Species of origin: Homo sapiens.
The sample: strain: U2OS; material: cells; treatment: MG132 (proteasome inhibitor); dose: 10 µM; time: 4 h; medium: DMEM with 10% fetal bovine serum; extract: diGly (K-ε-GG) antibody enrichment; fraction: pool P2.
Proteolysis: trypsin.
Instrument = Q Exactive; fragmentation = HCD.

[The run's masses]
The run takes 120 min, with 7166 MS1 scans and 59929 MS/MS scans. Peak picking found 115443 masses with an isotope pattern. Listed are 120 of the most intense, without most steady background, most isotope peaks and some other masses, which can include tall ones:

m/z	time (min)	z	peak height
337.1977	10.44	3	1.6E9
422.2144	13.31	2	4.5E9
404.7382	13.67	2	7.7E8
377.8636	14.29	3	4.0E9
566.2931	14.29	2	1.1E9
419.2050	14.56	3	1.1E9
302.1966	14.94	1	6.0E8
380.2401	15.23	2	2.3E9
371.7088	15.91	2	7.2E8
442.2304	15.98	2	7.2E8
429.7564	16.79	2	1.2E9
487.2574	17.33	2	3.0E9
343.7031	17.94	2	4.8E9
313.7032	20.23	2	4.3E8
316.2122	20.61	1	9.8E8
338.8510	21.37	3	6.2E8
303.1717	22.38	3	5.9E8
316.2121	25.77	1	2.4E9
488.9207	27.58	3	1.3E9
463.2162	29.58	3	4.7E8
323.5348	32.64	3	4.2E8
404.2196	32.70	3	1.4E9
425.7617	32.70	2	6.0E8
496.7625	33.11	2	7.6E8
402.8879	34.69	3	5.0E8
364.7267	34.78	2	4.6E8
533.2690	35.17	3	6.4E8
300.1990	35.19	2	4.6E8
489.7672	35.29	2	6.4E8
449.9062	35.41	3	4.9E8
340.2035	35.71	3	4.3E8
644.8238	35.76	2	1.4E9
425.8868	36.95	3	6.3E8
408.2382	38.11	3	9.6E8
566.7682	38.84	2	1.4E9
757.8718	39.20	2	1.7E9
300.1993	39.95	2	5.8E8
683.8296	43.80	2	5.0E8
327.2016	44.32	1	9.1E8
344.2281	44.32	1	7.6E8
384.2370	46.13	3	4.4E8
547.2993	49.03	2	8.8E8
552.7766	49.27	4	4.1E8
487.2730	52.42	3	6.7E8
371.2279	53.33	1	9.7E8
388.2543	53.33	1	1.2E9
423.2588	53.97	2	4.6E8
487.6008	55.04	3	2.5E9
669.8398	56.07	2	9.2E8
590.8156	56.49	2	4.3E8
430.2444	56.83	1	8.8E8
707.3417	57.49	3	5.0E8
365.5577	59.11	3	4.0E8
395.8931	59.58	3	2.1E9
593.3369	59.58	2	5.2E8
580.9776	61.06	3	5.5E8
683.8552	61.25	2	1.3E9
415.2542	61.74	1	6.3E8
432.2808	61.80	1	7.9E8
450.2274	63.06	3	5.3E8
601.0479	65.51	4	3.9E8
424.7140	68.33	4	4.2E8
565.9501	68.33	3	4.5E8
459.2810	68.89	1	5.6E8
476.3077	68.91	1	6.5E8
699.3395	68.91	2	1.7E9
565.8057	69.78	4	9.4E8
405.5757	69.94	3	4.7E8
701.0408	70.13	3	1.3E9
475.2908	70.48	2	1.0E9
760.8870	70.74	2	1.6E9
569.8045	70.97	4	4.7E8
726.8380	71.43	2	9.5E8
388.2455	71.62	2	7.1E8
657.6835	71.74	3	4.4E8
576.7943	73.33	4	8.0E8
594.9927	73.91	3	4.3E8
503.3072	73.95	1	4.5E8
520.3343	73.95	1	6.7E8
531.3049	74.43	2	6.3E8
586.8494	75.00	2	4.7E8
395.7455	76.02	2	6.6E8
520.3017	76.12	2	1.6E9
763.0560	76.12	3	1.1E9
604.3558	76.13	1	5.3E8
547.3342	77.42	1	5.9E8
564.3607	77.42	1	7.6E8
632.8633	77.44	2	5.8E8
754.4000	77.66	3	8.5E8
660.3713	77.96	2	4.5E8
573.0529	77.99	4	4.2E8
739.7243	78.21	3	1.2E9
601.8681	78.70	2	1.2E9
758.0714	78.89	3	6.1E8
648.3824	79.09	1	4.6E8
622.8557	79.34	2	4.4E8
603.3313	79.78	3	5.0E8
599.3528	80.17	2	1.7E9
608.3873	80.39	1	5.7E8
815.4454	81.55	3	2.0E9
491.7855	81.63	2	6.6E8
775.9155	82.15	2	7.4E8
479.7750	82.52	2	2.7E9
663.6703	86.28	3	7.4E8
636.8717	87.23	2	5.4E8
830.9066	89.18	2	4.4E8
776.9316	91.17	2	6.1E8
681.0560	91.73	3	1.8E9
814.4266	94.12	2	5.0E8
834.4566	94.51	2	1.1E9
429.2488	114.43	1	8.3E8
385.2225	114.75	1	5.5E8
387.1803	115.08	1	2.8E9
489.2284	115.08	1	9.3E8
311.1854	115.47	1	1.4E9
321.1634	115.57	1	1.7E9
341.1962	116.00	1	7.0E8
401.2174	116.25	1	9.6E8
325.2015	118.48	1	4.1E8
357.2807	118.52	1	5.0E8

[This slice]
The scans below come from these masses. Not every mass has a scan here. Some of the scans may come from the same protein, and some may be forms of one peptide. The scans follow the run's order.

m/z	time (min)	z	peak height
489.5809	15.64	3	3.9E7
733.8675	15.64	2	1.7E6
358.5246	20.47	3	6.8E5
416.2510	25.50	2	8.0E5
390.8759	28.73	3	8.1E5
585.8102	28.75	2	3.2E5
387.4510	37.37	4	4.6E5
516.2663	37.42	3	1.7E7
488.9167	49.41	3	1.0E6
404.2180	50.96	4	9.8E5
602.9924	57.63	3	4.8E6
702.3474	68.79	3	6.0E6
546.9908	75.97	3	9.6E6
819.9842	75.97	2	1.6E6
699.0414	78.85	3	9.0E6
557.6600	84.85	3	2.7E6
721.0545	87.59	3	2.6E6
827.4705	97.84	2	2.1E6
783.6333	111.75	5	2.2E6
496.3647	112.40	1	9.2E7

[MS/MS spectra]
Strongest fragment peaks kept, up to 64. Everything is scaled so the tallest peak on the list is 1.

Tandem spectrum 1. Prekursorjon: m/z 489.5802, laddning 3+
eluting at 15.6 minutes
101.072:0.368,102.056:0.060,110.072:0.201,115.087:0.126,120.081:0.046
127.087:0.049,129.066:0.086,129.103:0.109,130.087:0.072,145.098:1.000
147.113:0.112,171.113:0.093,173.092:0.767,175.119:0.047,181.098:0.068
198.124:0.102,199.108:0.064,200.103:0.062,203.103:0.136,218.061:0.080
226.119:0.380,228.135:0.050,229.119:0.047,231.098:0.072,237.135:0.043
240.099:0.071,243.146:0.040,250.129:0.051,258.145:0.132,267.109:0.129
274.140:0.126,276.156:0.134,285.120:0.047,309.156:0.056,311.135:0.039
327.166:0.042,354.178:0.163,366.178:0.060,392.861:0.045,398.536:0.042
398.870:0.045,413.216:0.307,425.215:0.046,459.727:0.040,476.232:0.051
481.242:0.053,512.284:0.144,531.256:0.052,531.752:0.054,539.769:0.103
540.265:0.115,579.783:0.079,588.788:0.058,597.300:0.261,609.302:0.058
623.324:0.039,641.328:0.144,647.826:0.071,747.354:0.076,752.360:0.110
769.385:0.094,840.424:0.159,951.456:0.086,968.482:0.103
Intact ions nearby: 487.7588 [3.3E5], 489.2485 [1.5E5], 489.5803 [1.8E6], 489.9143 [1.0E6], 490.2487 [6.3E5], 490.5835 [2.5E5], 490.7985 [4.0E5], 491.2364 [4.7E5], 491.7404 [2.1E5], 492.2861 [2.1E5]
Best hit: TATPQQAQEVHEK
Confidence in the match: very high, 99%
Peak annotations: 147.113 = y_1+ | 276.156 = y_2+ | 413.216 = y_3+ | 512.284 = y_4+ | 641.328 = y_5+ | 769.385 = y_6+ | 840.424 = y_7+ | 968.482 = y_8+ | 597.300 = y_10++ | 398.536 = y_10+++ | 647.826 = y_11++ | 173.092 = b_2+ | 274.140 = b_3+ | 129.103 = y_1-H2O+ | 130.087 = y_1-NH3+ | 258.145 = y_2-H2O+ | 752.360 = y_6-NH3+ | 951.456 = y_8-NH3+ | 476.232 = y_8-NH3++ | 539.769 = y_9-H2O++ | 540.265 = y_9-NH3++ | 588.788 = y_10-NH3++ | 481.242 = b_5-H2O+ | 609.302 = b_6-H2O+ | 145.098 = a_2+ | 171.113 = int(TP-CO) | 181.098 = int(TP-H2O) | 198.124 = int(PQ-CO) | 199.108 = int(TP) | 200.103 = int(QA) | 226.119 = int(PQ) | 229.119 = int(EV) | 237.135 = int(VH) | 267.109 = int(HE) | 309.156 = int(TPQ-H2O) | 327.166 = int(TPQ) | 354.178 = int(PQQ) | 366.178 = int(EVH) | 425.215 = int(PQQA) | 101.072 = immonium Q | 102.056 = immonium E | 110.072 = immonium H | 398.870 = y_10+++ iso1

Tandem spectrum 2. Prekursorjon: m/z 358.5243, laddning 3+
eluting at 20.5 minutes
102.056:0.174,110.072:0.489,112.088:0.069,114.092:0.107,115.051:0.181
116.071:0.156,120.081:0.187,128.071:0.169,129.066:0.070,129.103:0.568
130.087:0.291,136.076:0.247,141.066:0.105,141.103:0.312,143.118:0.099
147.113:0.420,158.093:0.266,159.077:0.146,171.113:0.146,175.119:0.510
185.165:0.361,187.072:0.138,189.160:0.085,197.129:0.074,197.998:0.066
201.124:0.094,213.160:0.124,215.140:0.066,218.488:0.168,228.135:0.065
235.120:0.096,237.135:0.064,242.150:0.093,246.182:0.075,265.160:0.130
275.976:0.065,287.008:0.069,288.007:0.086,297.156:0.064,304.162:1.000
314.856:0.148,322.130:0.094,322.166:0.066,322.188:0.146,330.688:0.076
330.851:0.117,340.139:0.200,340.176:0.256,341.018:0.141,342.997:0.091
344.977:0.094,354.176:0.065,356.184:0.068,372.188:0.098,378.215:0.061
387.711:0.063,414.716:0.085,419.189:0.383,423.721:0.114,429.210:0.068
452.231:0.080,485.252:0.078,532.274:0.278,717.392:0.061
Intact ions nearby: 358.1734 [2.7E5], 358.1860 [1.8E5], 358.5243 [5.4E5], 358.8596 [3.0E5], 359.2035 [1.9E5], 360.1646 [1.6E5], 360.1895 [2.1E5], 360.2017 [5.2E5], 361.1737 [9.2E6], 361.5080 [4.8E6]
Best hit: IGEK[GG]LDER
Confidence in the match: very high, 99%
Peak annotations: 175.119 = y_1+ | 304.162 = y_2+ | 419.189 = y_3+ | 532.274 = y_4+ | 387.711 = y_5++ | 452.231 = y_6++ | 171.113 = b_2+ | 158.093 = y_1-NH3+ | 143.118 = a_2+ | 429.210 = int(GEK[GG]) | 102.056 = immonium E | 112.088 = immonium R-NH3

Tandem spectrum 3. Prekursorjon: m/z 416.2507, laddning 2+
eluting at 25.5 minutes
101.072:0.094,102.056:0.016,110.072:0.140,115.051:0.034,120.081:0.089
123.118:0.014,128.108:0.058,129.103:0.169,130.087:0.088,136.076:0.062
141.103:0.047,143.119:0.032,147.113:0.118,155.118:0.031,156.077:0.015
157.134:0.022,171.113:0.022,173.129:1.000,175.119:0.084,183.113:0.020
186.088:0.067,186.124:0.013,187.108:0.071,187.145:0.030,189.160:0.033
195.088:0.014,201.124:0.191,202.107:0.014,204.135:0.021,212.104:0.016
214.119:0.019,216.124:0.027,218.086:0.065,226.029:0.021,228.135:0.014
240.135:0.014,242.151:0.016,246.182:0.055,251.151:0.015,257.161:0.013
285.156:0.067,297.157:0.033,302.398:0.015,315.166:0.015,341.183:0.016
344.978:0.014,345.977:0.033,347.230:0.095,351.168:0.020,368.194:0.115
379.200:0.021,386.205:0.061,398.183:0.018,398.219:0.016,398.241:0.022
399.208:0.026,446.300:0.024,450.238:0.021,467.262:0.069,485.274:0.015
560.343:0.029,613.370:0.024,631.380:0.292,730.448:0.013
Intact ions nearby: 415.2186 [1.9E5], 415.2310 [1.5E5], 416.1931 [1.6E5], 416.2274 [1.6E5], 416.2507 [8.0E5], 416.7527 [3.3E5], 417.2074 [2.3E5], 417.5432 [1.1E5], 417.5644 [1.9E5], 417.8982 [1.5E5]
Best hit: TVANVTVK
Confidence in the match: very high, 99%
Peak annotations: 147.113 = y_1+ | 246.182 = y_2+ | 347.230 = y_3+ | 446.300 = y_4+ | 560.343 = y_5+ | 631.380 = y_6+ | 730.448 = y_7+ | 201.124 = b_2+ | 386.205 = b_4+ | 485.274 = b_5+ | 129.103 = y_1-H2O+ | 130.087 = y_1-NH3+ | 613.370 = y_6-H2O+ | 183.113 = b_2-H2O+ | 368.194 = b_4-H2O+ | 467.262 = b_5-H2O+ | 173.129 = a_2+ | 143.119 = int(VA-CO) | 171.113 = int(VA) | 186.088 = int(AN) | 186.124 = int(NV-CO) | 214.119 = int(NV) | 285.156 = int(VAN) | 297.157 = int(NVT-H2O) | 315.166 = int(NVT)

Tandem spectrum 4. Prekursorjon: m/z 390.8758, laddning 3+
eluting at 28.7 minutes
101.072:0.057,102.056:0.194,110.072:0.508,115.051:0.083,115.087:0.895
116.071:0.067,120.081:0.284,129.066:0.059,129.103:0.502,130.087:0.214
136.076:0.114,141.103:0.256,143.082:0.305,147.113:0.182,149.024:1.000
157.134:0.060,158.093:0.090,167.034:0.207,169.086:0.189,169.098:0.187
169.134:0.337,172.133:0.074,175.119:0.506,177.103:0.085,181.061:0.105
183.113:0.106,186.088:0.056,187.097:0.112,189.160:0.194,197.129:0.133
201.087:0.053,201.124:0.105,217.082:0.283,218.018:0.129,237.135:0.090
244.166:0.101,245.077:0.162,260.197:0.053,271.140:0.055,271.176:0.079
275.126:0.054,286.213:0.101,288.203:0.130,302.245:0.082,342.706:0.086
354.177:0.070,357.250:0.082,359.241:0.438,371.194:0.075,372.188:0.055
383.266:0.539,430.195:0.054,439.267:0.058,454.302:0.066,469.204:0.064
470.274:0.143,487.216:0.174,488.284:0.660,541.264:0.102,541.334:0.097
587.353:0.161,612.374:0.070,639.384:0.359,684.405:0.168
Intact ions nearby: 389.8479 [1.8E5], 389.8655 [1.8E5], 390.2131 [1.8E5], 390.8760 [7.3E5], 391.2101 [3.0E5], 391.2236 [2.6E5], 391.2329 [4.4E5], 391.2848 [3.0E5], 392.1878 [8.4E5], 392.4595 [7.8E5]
Best hit: DEK[GG]PVEAIR
Confidence in the match: very high, 99%
Peak annotations: 175.119 = y_1+ | 288.203 = y_2+ | 359.241 = y_3+ | 488.284 = y_4+ | 587.353 = y_5+ | 684.405 = y_6+ | 342.706 = y_6++ | 245.077 = b_2+ | 487.216 = b_3+ | 158.093 = y_1-NH3+ | 271.176 = y_2-NH3+ | 470.274 = y_4-H2O+ | 469.204 = b_3-H2O+ | 217.082 = a_2+ | 439.267 = int(K[GG]PV) | 102.056 = immonium E

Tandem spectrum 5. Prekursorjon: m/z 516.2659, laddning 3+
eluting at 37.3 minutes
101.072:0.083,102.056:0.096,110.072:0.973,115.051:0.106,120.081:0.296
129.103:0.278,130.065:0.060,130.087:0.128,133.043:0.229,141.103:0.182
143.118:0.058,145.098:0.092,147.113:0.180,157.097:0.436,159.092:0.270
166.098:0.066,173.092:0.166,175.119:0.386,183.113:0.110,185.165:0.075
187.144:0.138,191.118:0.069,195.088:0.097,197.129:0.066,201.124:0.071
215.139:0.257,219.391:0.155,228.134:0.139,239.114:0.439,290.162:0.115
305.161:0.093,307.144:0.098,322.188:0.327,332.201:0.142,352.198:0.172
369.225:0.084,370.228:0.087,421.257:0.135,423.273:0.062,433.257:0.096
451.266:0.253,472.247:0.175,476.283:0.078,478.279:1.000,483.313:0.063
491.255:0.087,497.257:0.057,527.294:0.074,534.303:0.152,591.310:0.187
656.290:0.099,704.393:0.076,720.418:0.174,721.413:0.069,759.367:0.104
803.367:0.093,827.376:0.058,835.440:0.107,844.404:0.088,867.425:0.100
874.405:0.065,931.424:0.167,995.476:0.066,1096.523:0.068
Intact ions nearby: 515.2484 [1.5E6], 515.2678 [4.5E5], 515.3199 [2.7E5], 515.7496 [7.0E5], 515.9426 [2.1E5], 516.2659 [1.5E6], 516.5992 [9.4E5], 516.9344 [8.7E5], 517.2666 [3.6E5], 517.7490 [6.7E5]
Best hit: HTLVTC[Carbamidomethyl]DK[GG]GVFR
Confidence in the match: very high, 99%
Peak annotations: 175.119 = y_1+ | 322.188 = y_2+ | 421.257 = y_3+ | 478.279 = y_4+ | 720.418 = y_5+ | 835.440 = y_6+ | 995.476 = y_7+ | 1096.523 = y_8+ | 239.114 = b_2+ | 352.198 = b_3+ | 451.266 = b_4+ | 827.376 = b_7+ | 305.161 = y_2-NH3+ | 433.257 = b_4-H2O+ | 534.303 = b_5-H2O+ | 423.273 = a_4+ | 129.103 = int(GV-CO) | 157.097 = int(GV) | 183.113 = int(VT-H2O) | 187.144 = int(TL-CO) | 197.129 = int(TL-H2O) | 201.124 = int(VT) | 215.139 = int(TL) | 110.072 = immonium H | 120.081 = immonium F | 133.043 = immonium C(cam)

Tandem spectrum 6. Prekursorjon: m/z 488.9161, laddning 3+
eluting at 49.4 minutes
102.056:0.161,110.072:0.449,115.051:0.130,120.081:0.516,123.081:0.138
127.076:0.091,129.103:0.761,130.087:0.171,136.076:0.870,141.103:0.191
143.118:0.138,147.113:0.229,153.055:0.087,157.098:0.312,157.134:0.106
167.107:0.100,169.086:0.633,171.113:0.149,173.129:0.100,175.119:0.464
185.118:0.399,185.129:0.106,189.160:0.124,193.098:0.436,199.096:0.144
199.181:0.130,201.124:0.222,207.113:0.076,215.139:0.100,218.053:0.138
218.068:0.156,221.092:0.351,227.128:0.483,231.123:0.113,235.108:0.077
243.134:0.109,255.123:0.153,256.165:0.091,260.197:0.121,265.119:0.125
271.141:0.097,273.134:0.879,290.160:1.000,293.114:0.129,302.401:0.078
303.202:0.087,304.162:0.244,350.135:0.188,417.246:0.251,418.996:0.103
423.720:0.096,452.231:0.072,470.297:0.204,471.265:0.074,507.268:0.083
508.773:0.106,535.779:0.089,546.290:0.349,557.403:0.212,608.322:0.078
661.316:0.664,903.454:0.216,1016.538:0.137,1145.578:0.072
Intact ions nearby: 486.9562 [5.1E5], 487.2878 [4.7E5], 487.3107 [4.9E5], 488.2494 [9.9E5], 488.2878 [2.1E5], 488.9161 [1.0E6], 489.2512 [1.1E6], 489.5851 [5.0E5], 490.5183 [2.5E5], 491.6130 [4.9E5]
Best hit: VGYELK[GG]DEIER
Confidence in the match: very high, 99%
Peak annotations: 175.119 = y_1+ | 304.162 = y_2+ | 417.246 = y_3+ | 546.290 = y_4+ | 661.316 = y_5+ | 903.454 = y_6+ | 452.231 = y_6++ | 1016.538 = y_7+ | 508.773 = y_7++ | 1145.578 = y_8+ | 157.098 = b_2+ | 129.103 = a_2+ | 350.135 = int(GYE) | 102.056 = immonium E | 136.076 = immonium Y

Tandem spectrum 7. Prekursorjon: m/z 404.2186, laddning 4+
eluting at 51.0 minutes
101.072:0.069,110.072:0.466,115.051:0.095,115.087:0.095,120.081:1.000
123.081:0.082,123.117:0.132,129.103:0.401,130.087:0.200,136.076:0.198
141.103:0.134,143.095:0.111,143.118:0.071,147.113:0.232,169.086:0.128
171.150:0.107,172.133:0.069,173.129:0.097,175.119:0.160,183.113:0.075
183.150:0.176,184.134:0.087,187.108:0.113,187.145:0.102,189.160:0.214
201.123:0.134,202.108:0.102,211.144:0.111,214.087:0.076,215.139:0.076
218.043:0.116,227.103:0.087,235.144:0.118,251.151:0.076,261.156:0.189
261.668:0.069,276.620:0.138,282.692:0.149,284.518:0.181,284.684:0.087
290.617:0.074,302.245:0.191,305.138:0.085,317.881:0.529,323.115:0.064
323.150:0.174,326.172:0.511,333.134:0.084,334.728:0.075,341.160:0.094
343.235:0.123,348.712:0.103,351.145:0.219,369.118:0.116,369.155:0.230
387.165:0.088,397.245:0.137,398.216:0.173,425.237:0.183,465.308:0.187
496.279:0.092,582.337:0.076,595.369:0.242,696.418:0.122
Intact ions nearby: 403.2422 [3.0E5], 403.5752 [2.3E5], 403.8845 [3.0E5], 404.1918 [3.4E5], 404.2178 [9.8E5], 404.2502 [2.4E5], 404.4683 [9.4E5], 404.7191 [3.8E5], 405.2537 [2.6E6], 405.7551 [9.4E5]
Best hit: PLDVAFM[Oxidation]K[GG]AIHNK
Confidence in the match: very high, 99%
Peak annotations: 147.113 = y_1+ | 261.156 = y_2+ | 398.216 = y_3+ | 582.337 = y_5+ | 211.144 = b_2+ | 326.172 = b_3+ | 425.237 = b_4+ | 496.279 = b_5+ | 129.103 = y_1-H2O+ | 130.087 = y_1-NH3+ | 183.150 = a_2+ | 397.245 = a_4+ | 110.072 = immonium H | 120.081 = immonium F

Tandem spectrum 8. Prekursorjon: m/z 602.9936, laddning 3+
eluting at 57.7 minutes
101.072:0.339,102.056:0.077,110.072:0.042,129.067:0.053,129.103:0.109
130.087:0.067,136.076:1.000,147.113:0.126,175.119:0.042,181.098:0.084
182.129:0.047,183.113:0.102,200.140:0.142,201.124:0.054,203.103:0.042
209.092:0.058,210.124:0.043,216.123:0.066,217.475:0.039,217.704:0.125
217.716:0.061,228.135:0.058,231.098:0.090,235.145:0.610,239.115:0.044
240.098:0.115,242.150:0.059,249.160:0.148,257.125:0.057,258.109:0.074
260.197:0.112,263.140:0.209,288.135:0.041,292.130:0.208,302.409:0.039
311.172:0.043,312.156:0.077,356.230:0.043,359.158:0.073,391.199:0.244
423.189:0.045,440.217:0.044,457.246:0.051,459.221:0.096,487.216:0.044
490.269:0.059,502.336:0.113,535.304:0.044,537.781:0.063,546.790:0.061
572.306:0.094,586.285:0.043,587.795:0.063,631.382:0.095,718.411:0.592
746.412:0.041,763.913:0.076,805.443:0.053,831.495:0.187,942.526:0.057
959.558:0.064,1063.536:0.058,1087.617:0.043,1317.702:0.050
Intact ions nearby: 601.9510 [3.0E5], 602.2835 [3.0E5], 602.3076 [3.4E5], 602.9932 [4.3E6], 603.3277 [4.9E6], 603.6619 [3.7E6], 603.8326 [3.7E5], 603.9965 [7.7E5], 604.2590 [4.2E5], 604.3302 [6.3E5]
Best hit: VYQVTEQQISEK[GG]LK
Confidence in the match: very high, 99%
Peak annotations: 147.113 = y_1+ | 260.197 = y_2+ | 502.336 = y_3+ | 631.382 = y_4+ | 718.411 = y_5+ | 831.495 = y_6+ | 959.558 = y_7+ | 1087.617 = y_8+ | 1317.702 = y_10+ | 263.140 = b_2+ | 391.199 = b_3+ | 490.269 = b_4+ | 129.103 = y_1-H2O+ | 130.087 = y_1-NH3+ | 942.526 = y_7-NH3+ | 535.304 = y_8-H2O++ | 763.913 = y_12-H2O++ | 235.145 = a_2+ | 183.113 = int(VT-H2O) | 200.140 = int(QV-CO) | 201.124 = int(VT) | 203.103 = int(TE-CO) | 228.135 = int(QV) | 231.098 = int(TE) | 240.098 = int(EQ-H2O) | 242.150 = int(QI) | 257.125 = int(QQ) | 258.109 = int(EQ) | 292.130 = int(YQ) | 356.230 = int(K[GG]L) | 359.158 = int(TEQ) | 459.221 = int(SEK[GG]) | 487.216 = int(TEQQ) | 572.306 = int(ISEK[GG]) | 101.072 = immonium Q | 102.056 = immonium E | 136.076 = immonium Y

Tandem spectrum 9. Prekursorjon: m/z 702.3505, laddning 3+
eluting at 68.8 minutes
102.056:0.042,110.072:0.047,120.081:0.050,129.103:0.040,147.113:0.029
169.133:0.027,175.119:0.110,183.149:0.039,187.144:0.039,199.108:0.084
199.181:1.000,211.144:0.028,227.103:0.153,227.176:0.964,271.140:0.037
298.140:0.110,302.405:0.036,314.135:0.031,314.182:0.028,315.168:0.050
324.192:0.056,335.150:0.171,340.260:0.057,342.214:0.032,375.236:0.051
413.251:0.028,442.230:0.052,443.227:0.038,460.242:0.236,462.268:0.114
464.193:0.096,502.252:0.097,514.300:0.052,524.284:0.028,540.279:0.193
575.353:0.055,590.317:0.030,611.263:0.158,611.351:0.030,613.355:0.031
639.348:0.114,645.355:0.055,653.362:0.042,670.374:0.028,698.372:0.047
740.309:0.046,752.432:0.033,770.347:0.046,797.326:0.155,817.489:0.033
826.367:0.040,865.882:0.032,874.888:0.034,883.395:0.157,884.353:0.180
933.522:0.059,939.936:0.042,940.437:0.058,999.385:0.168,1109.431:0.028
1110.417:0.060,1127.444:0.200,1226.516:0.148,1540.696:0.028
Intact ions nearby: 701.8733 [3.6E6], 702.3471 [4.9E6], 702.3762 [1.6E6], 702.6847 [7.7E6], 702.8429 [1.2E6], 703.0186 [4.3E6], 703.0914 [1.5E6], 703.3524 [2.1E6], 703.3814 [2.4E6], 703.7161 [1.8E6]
Best hit: LILPEAK[GG]VQDSGEFEC[Carbamidomethyl]R
Confidence in the match: very high, 99%
Peak annotations: 175.119 = y_1+ | 335.150 = y_2+ | 464.193 = y_3+ | 611.263 = y_4+ | 740.309 = y_5+ | 797.326 = y_6+ | 884.353 = y_7+ | 999.385 = y_8+ | 1127.444 = y_9+ | 1226.516 = y_10+ | 770.347 = y_12++ | 883.395 = y_14++ | 939.936 = y_15++ | 227.176 = b_2+ | 340.260 = b_3+ | 611.351 = b_10++ | 1109.431 = y_9-H2O+ | 1110.417 = y_9-NH3+ | 874.888 = y_14-NH3++ | 199.181 = a_2+ | 183.149 = int(LP-CO) | 199.108 = int(PE-CO) | 211.144 = int(LP) | 227.103 = int(PE) | 298.140 = int(PEA) | 314.182 = int(AK[GG]) | 342.214 = int(K[GG]V) | 413.251 = int(AK[GG]V) | 443.227 = int(EAK[GG]) | 540.279 = int(PEAK[GG]) | 639.348 = int(PEAK[GG]V) | 102.056 = immonium E | 120.081 = immonium F | 940.437 = y_15++ iso1

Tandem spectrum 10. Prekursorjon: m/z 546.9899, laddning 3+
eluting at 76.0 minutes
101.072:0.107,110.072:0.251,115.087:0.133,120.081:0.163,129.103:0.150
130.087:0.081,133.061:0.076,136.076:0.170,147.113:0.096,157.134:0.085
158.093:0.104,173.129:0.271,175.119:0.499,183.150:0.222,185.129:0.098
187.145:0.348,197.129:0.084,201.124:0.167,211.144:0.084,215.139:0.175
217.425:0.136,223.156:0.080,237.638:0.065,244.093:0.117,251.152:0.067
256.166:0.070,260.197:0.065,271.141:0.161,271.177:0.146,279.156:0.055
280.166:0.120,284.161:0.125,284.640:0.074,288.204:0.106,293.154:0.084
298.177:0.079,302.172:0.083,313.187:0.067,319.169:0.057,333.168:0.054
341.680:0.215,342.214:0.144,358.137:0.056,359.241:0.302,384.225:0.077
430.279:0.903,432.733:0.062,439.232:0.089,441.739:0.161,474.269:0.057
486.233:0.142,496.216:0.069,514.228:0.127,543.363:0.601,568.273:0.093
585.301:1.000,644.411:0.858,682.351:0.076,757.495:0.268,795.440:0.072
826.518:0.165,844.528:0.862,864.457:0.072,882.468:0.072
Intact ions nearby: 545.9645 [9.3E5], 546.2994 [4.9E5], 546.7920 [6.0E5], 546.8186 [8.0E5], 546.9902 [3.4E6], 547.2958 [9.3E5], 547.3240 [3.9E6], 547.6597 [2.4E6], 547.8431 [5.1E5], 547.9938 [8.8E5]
Best hit: VK[GG]DQPLSLTLAALR
Confidence in the match: very high, 99%
Peak annotations: 175.119 = y_1+ | 288.204 = y_2+ | 359.241 = y_3+ | 430.279 = y_4+ | 543.363 = y_5+ | 644.411 = y_6+ | 757.495 = y_7+ | 844.528 = y_8+ | 342.214 = b_2+ | 585.301 = b_4+ | 293.154 = b_4++ | 682.351 = b_5+ | 341.680 = b_5++ | 795.440 = b_6+ | 882.468 = b_7+ | 441.739 = b_7++ | 158.093 = y_1-NH3+ | 271.177 = y_2-NH3+ | 826.518 = y_8-H2O+ | 439.232 = b_3-H2O+ | 568.273 = b_4-NH3+ | 284.640 = b_4-NH3++ | 333.168 = b_5-NH3++ | 864.457 = b_7-H2O+ | 432.733 = b_7-H2O++ | 157.134 = int(LA-CO) | 173.129 = int(LS-CO) | 183.150 = int(PL-CO) | 185.129 = int(LA) | 187.145 = int(LT-CO) | 197.129 = int(LT-H2O) | 201.124 = int(LS) | 211.144 = int(PL) | 215.139 = int(LT) | 244.093 = int(DQ) | 256.166 = int(LAA) | 280.166 = int(PLS-H2O) | 284.161 = int(SLT-H2O) | 298.177 = int(PLS) | 302.172 = int(SLT) | 486.233 = int(K[GG]DQ) | 101.072 = immonium Q

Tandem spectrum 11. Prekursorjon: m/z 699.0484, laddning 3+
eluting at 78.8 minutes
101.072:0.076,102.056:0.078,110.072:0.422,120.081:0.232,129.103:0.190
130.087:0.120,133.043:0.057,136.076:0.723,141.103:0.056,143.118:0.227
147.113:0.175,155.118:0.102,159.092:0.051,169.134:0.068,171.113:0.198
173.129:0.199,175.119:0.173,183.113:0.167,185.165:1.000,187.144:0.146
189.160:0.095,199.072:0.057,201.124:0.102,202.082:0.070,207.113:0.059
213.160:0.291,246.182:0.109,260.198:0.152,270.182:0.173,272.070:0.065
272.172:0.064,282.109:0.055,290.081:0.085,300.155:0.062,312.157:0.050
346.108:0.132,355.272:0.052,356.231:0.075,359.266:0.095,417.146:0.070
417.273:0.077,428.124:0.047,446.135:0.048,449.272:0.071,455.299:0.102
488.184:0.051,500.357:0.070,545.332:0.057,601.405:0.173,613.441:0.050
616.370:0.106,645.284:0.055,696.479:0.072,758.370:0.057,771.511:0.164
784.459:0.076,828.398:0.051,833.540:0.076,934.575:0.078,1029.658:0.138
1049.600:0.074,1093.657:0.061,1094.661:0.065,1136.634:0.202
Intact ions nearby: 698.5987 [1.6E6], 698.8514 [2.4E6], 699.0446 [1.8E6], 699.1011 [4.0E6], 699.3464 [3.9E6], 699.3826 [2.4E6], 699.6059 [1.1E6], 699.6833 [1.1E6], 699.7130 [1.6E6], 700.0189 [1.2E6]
Best hit: VIGIEC[Carbamidomethyl]SSISDYAVK[GG]IVK
Confidence in the match: high, 90%
Peak annotations: 147.113 = y_1+ | 246.182 = y_2+ | 359.266 = y_3+ | 601.405 = y_4+ | 771.511 = y_6+ | 934.575 = y_7+ | 1049.600 = y_8+ | 1136.634 = y_9+ | 213.160 = b_2+ | 270.182 = b_3+ | 129.103 = y_1-H2O+ | 130.087 = y_1-NH3+ | 828.398 = b_8-H2O+ | 185.165 = a_2+ | 143.118 = int(IG-CO) | 171.113 = int(IG) | 173.129 = int(SI-CO) | 183.113 = int(SI-H2O) | 201.124 = int(SI) | 272.070 = int(EC[Carbamidomethyl]-H2O) | 290.081 = int(EC[Carbamidomethyl]) | 300.155 = int(GIE) | 356.231 = int(K[GG]I) | 455.299 = int(VK[GG]I) | 102.056 = immonium E | 133.043 = immonium C(cam) | 136.076 = immonium Y

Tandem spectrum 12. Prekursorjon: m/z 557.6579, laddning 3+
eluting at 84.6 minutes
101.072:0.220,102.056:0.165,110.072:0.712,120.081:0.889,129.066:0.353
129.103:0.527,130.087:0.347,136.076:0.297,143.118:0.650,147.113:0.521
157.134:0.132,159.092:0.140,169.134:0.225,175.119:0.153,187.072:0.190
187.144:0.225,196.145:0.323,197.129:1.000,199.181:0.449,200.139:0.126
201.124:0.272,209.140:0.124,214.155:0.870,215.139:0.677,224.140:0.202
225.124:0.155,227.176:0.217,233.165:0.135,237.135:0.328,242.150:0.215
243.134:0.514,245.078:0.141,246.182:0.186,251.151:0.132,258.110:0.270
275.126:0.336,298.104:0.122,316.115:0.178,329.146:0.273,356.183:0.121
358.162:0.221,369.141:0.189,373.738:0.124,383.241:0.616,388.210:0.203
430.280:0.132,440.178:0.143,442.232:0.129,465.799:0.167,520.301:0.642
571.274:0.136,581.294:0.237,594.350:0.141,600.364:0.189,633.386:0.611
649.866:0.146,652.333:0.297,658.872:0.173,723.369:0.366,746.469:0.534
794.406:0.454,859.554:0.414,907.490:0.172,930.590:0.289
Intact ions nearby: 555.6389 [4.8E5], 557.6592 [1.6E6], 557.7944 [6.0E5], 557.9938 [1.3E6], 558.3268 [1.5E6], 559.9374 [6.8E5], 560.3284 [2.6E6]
Best hit: QILEDAAALIIHHVK
Confidence in the match: very high, 99%
Peak annotations: 147.113 = y_1+ | 246.182 = y_2+ | 383.241 = y_3+ | 520.301 = y_4+ | 633.386 = y_5+ | 746.469 = y_6+ | 373.738 = y_6++ | 859.554 = y_7+ | 430.280 = y_7++ | 930.590 = y_8+ | 465.799 = y_8++ | 594.350 = y_11++ | 658.872 = y_12++ | 242.150 = b_2+ | 129.103 = y_1-H2O+ | 130.087 = y_1-NH3+ | 649.866 = y_12-H2O++ | 224.140 = b_2-H2O+ | 225.124 = b_2-NH3+ | 581.294 = b_5-H2O+ | 652.333 = b_6-H2O+ | 723.369 = b_7-H2O+ | 794.406 = b_8-H2O+ | 907.490 = b_9-H2O+ | 101.072 = a_1+ | 214.155 = a_2+ | 187.072 = int(DA) | 199.181 = int(IL-CO) | 209.140 = int(HV-CO) | 215.139 = int(LE-CO) | 227.176 = int(IL) | 237.135 = int(HV) | 243.134 = int(LE) | 245.078 = int(ED) | 251.151 = int(IH) | 258.110 = int(DAA) | 275.126 = int(HH) | 298.104 = int(EDA-H2O) | 316.115 = int(EDA) | 329.146 = int(DAAA) | 358.162 = int(LED) | 388.210 = int(IHH) | 102.056 = immonium E | 110.072 = immonium H

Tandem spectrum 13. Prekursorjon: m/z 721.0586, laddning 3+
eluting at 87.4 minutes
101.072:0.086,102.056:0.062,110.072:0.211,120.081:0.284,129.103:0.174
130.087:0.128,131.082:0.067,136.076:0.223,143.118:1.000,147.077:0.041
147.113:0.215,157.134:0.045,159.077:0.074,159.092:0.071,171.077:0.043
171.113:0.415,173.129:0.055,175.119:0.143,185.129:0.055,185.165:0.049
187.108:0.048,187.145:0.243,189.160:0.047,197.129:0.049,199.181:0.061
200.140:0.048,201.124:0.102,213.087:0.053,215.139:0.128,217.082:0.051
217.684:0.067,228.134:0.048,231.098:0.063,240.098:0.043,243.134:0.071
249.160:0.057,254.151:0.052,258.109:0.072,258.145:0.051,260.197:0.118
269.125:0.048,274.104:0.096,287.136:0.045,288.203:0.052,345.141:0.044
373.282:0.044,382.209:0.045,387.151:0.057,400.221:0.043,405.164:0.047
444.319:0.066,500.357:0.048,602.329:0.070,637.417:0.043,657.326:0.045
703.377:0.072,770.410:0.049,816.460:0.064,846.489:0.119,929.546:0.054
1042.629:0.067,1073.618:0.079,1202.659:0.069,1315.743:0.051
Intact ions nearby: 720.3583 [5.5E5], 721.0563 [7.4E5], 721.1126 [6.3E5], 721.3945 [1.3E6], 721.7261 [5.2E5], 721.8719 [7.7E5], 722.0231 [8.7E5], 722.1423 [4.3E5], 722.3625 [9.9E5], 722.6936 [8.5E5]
Best hit: AVSSTELSALENIC[Carbamidomethyl]K[GG]AIIK
Confidence in the match: very high, 99%
Peak annotations: 147.113 = y_1+ | 260.197 = y_2+ | 373.282 = y_3+ | 187.145 = y_3++ | 444.319 = y_4+ | 846.489 = y_6+ | 1073.618 = y_8+ | 1202.659 = y_9+ | 1315.743 = y_10+ | 171.113 = b_2+ | 258.145 = b_3+ | 129.103 = y_1-H2O+ | 130.087 = y_1-NH3+ | 143.118 = a_2+ | 131.082 = int(SA-CO) | 157.134 = int(AL-CO) | 159.077 = int(SA) | 173.129 = int(LS-CO) | 185.129 = int(AL) | 187.108 = int(VS) | 200.140 = int(NI-CO) | 201.124 = int(LS) | 213.087 = int(TE-H2O) | 215.139 = int(EL-CO) | 228.134 = int(NI) | 231.098 = int(TE) | 243.134 = int(EL) | 405.164 = int(SSTE) | 102.056 = immonium E

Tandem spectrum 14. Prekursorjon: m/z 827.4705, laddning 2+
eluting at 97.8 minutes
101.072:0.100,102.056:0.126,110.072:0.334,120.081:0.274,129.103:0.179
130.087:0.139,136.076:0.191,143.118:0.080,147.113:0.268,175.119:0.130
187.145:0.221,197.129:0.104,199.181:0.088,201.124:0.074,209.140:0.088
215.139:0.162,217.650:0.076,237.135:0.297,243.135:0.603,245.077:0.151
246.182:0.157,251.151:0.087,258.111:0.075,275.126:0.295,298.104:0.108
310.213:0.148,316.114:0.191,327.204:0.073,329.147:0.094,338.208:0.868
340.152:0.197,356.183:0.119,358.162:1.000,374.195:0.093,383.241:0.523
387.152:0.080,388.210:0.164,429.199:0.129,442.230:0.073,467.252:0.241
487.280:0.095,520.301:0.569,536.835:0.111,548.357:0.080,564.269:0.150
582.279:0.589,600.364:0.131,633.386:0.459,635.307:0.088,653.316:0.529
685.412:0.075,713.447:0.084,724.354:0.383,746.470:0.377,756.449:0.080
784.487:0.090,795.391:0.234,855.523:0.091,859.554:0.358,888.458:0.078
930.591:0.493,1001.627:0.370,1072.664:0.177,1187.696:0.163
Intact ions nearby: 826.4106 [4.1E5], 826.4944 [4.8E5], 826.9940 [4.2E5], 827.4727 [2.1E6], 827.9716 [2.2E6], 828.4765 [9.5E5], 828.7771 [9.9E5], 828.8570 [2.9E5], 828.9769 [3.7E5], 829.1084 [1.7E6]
Relative to scan 12, this peptide measures about 17.03 Da lighter. Shared peaks include scan 12's y_1+, y_2+, y_3+, y_4+, y_5+, y_6+, y_7+ and y_8+.
Best hit: [Gln->pyro-Glu]-QILEDAAALIIHHVK
Confidence in the match: very high, 99%
Peak annotations: 147.113 = y_1+ | 246.182 = y_2+ | 383.241 = y_3+ | 520.301 = y_4+ | 633.386 = y_5+ | 746.470 = y_6+ | 859.554 = y_7+ | 930.591 = y_8+ | 1001.627 = y_9+ | 1072.664 = y_10+ | 536.835 = y_10++ | 1187.696 = y_11+ | 338.208 = b_3+ | 467.252 = b_4+ | 582.279 = b_5+ | 653.316 = b_6+ | 724.354 = b_7+ | 795.391 = b_8+ | 129.103 = y_1-H2O+ | 130.087 = y_1-NH3+ | 564.269 = b_5-H2O+ | 635.307 = b_6-H2O+ | 197.129 = a_2+ | 310.213 = a_3+ | 209.140 = int(HV-CO) | 215.139 = int(LE-CO) | 237.135 = int(HV) | 243.135 = int(LE) | 245.077 = int(ED) | 251.151 = int(IH) | 258.111 = int(DAA) | 275.126 = int(HH) | 298.104 = int(EDA-H2O) | 316.114 = int(EDA) | 327.204 = int(AAAL) | 329.147 = int(DAAA) | 340.152 = int(LED-H2O) | 358.162 = int(LED) | 374.195 = int(HHV) | 387.152 = int(EDAA) | 388.210 = int(IHH) | 429.199 = int(LEDA) | 487.280 = int(IHHV) | 101.072 = immonium Q | 102.056 = immonium E | 110.072 = immonium H

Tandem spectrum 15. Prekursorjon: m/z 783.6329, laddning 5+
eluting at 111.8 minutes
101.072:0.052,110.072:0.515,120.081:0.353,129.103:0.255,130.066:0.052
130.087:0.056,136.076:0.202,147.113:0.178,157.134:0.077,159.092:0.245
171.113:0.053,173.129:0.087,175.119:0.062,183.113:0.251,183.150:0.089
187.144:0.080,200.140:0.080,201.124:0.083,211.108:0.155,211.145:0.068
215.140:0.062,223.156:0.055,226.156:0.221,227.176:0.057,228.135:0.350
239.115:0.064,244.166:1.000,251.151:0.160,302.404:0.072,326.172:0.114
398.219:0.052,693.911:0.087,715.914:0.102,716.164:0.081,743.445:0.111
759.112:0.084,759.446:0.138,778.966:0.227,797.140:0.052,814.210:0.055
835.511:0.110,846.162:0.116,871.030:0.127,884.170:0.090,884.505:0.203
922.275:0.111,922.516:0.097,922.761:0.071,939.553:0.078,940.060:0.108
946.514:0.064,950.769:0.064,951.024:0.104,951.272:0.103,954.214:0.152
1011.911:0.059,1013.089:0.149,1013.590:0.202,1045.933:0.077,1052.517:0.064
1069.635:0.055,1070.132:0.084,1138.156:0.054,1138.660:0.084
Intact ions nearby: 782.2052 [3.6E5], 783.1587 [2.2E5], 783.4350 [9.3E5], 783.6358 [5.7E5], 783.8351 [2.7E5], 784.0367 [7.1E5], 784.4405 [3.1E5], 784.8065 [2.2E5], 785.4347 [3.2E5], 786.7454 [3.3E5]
Best hit: LNWDLHTATPLDFLHIFHAIAVSTRPQLLFSLPK via the M+2 peak
Confidence in the match: high, 90%
Peak annotations: 147.113 = y_1+ | 244.166 = y_2+ | 693.911 = y_12++ | 743.445 = y_13++ | 778.966 = y_14++ | 835.511 = y_15++ | 871.030 = y_16++ | 939.553 = y_17++ | 1013.089 = y_18++ | 1069.635 = y_19++ | 1138.156 = y_20++ | 759.112 = y_20+++ | 884.170 = y_23+++ | 954.214 = y_25+++ | 228.135 = b_2+ | 1052.517 = b_9+ | 129.103 = y_1-H2O+ | 130.087 = y_1-NH3+ | 226.156 = y_2-H2O+ | 211.108 = b_2-NH3+ | 200.140 = a_2+ | 171.113 = int(AV) | 173.129 = int(SL-CO) | 183.113 = int(SL-H2O) | 183.150 = int(PL-CO) | 201.124 = int(SL) | 211.145 = int(PL) | 223.156 = int(LH-CO) | 227.176 = int(LL) | 239.115 = int(HT) | 251.151 = int(LH) | 326.172 = int(PLD) | 398.219 = int(FLH) | 101.072 = immonium Q | 110.072 = immonium H | 120.081 = immonium F | 159.092 = immonium W | 759.446 = y_20+++ iso1 | 884.505 = y_23+++ iso1 | 940.060 = y_17++ iso1 | 1013.590 = y_18++ iso1 | 1070.132 = y_19++ iso1 | 1138.660 = y_20++ iso1

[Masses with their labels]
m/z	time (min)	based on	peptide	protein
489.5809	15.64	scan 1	TATPQQAQEVHEK	TPI1
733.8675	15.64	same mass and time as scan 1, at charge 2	TATPQQAQEVHEK	TPI1
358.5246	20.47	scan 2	IGEK[GG]LDER	TPI1
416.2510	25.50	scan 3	TVANVTVK	OBSL1
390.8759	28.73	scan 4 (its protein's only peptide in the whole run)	DEK[GG]PVEAIR	DNAJC3 (rests on one peptide)
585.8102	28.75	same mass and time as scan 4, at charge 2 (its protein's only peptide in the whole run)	DEK[GG]PVEAIR	DNAJC3 (rests on one peptide)
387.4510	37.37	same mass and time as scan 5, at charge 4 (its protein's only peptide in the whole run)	HTLVTC[Carbamidomethyl]DK[GG]GVFR	CCNI (rests on one peptide)
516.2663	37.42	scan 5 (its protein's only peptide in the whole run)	HTLVTC[Carbamidomethyl]DK[GG]GVFR	CCNI (rests on one peptide)
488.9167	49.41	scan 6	VGYELK[GG]DEIER	PRPF31
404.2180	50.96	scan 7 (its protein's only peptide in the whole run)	PLDVAFM[Oxidation]K[GG]AIHNK	SEPTIN2 (rests on one peptide)
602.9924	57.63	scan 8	VYQVTEQQISEK[GG]LK	MIA3
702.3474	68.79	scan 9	LILPEAK[GG]VQDSGEFEC[Carbamidomethyl]R	OBSL1
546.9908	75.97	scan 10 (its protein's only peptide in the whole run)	VK[GG]DQPLSLTLAALR	TATDN2 (rests on one peptide)
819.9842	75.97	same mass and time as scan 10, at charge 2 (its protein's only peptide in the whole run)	VK[GG]DQPLSLTLAALR	TATDN2 (rests on one peptide)
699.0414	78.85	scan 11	VIGIEC[Carbamidomethyl]SSISDYAVK[GG]IVK	PRMT1
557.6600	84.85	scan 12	QILEDAAALIIHHVK	SIN3A
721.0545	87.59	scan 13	AVSSTELSALENIC[Carbamidomethyl]K[GG]AIIK	TARS3
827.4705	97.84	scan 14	[Gln->pyro-Glu]-QILEDAAALIIHHVK	SIN3A
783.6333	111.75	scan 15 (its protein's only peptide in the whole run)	LNWDLHTATPLDFLHIFHAIAVSTRPQLLFSLPK via the M+2 peak	CCNI (rests on one peptide)
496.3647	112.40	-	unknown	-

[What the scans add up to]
- Scans 1 and 2: 2 peptides of Triosephosphate isomerase (TPI1, P60174). These scans cover residues 128-135 and 176-188 of its 249 residues.
- Scans 3 and 9: 2 peptides of Obscurin-like protein 1 (OBSL1, O75147). These scans cover residues 420-427 and 773-789 of its 1896 residues.
- Scans 5 and 15: 2 peptides of Cyclin-I (CCNI, Q14094). These scans cover residues 138-171 and 267-278 of its 377 residues.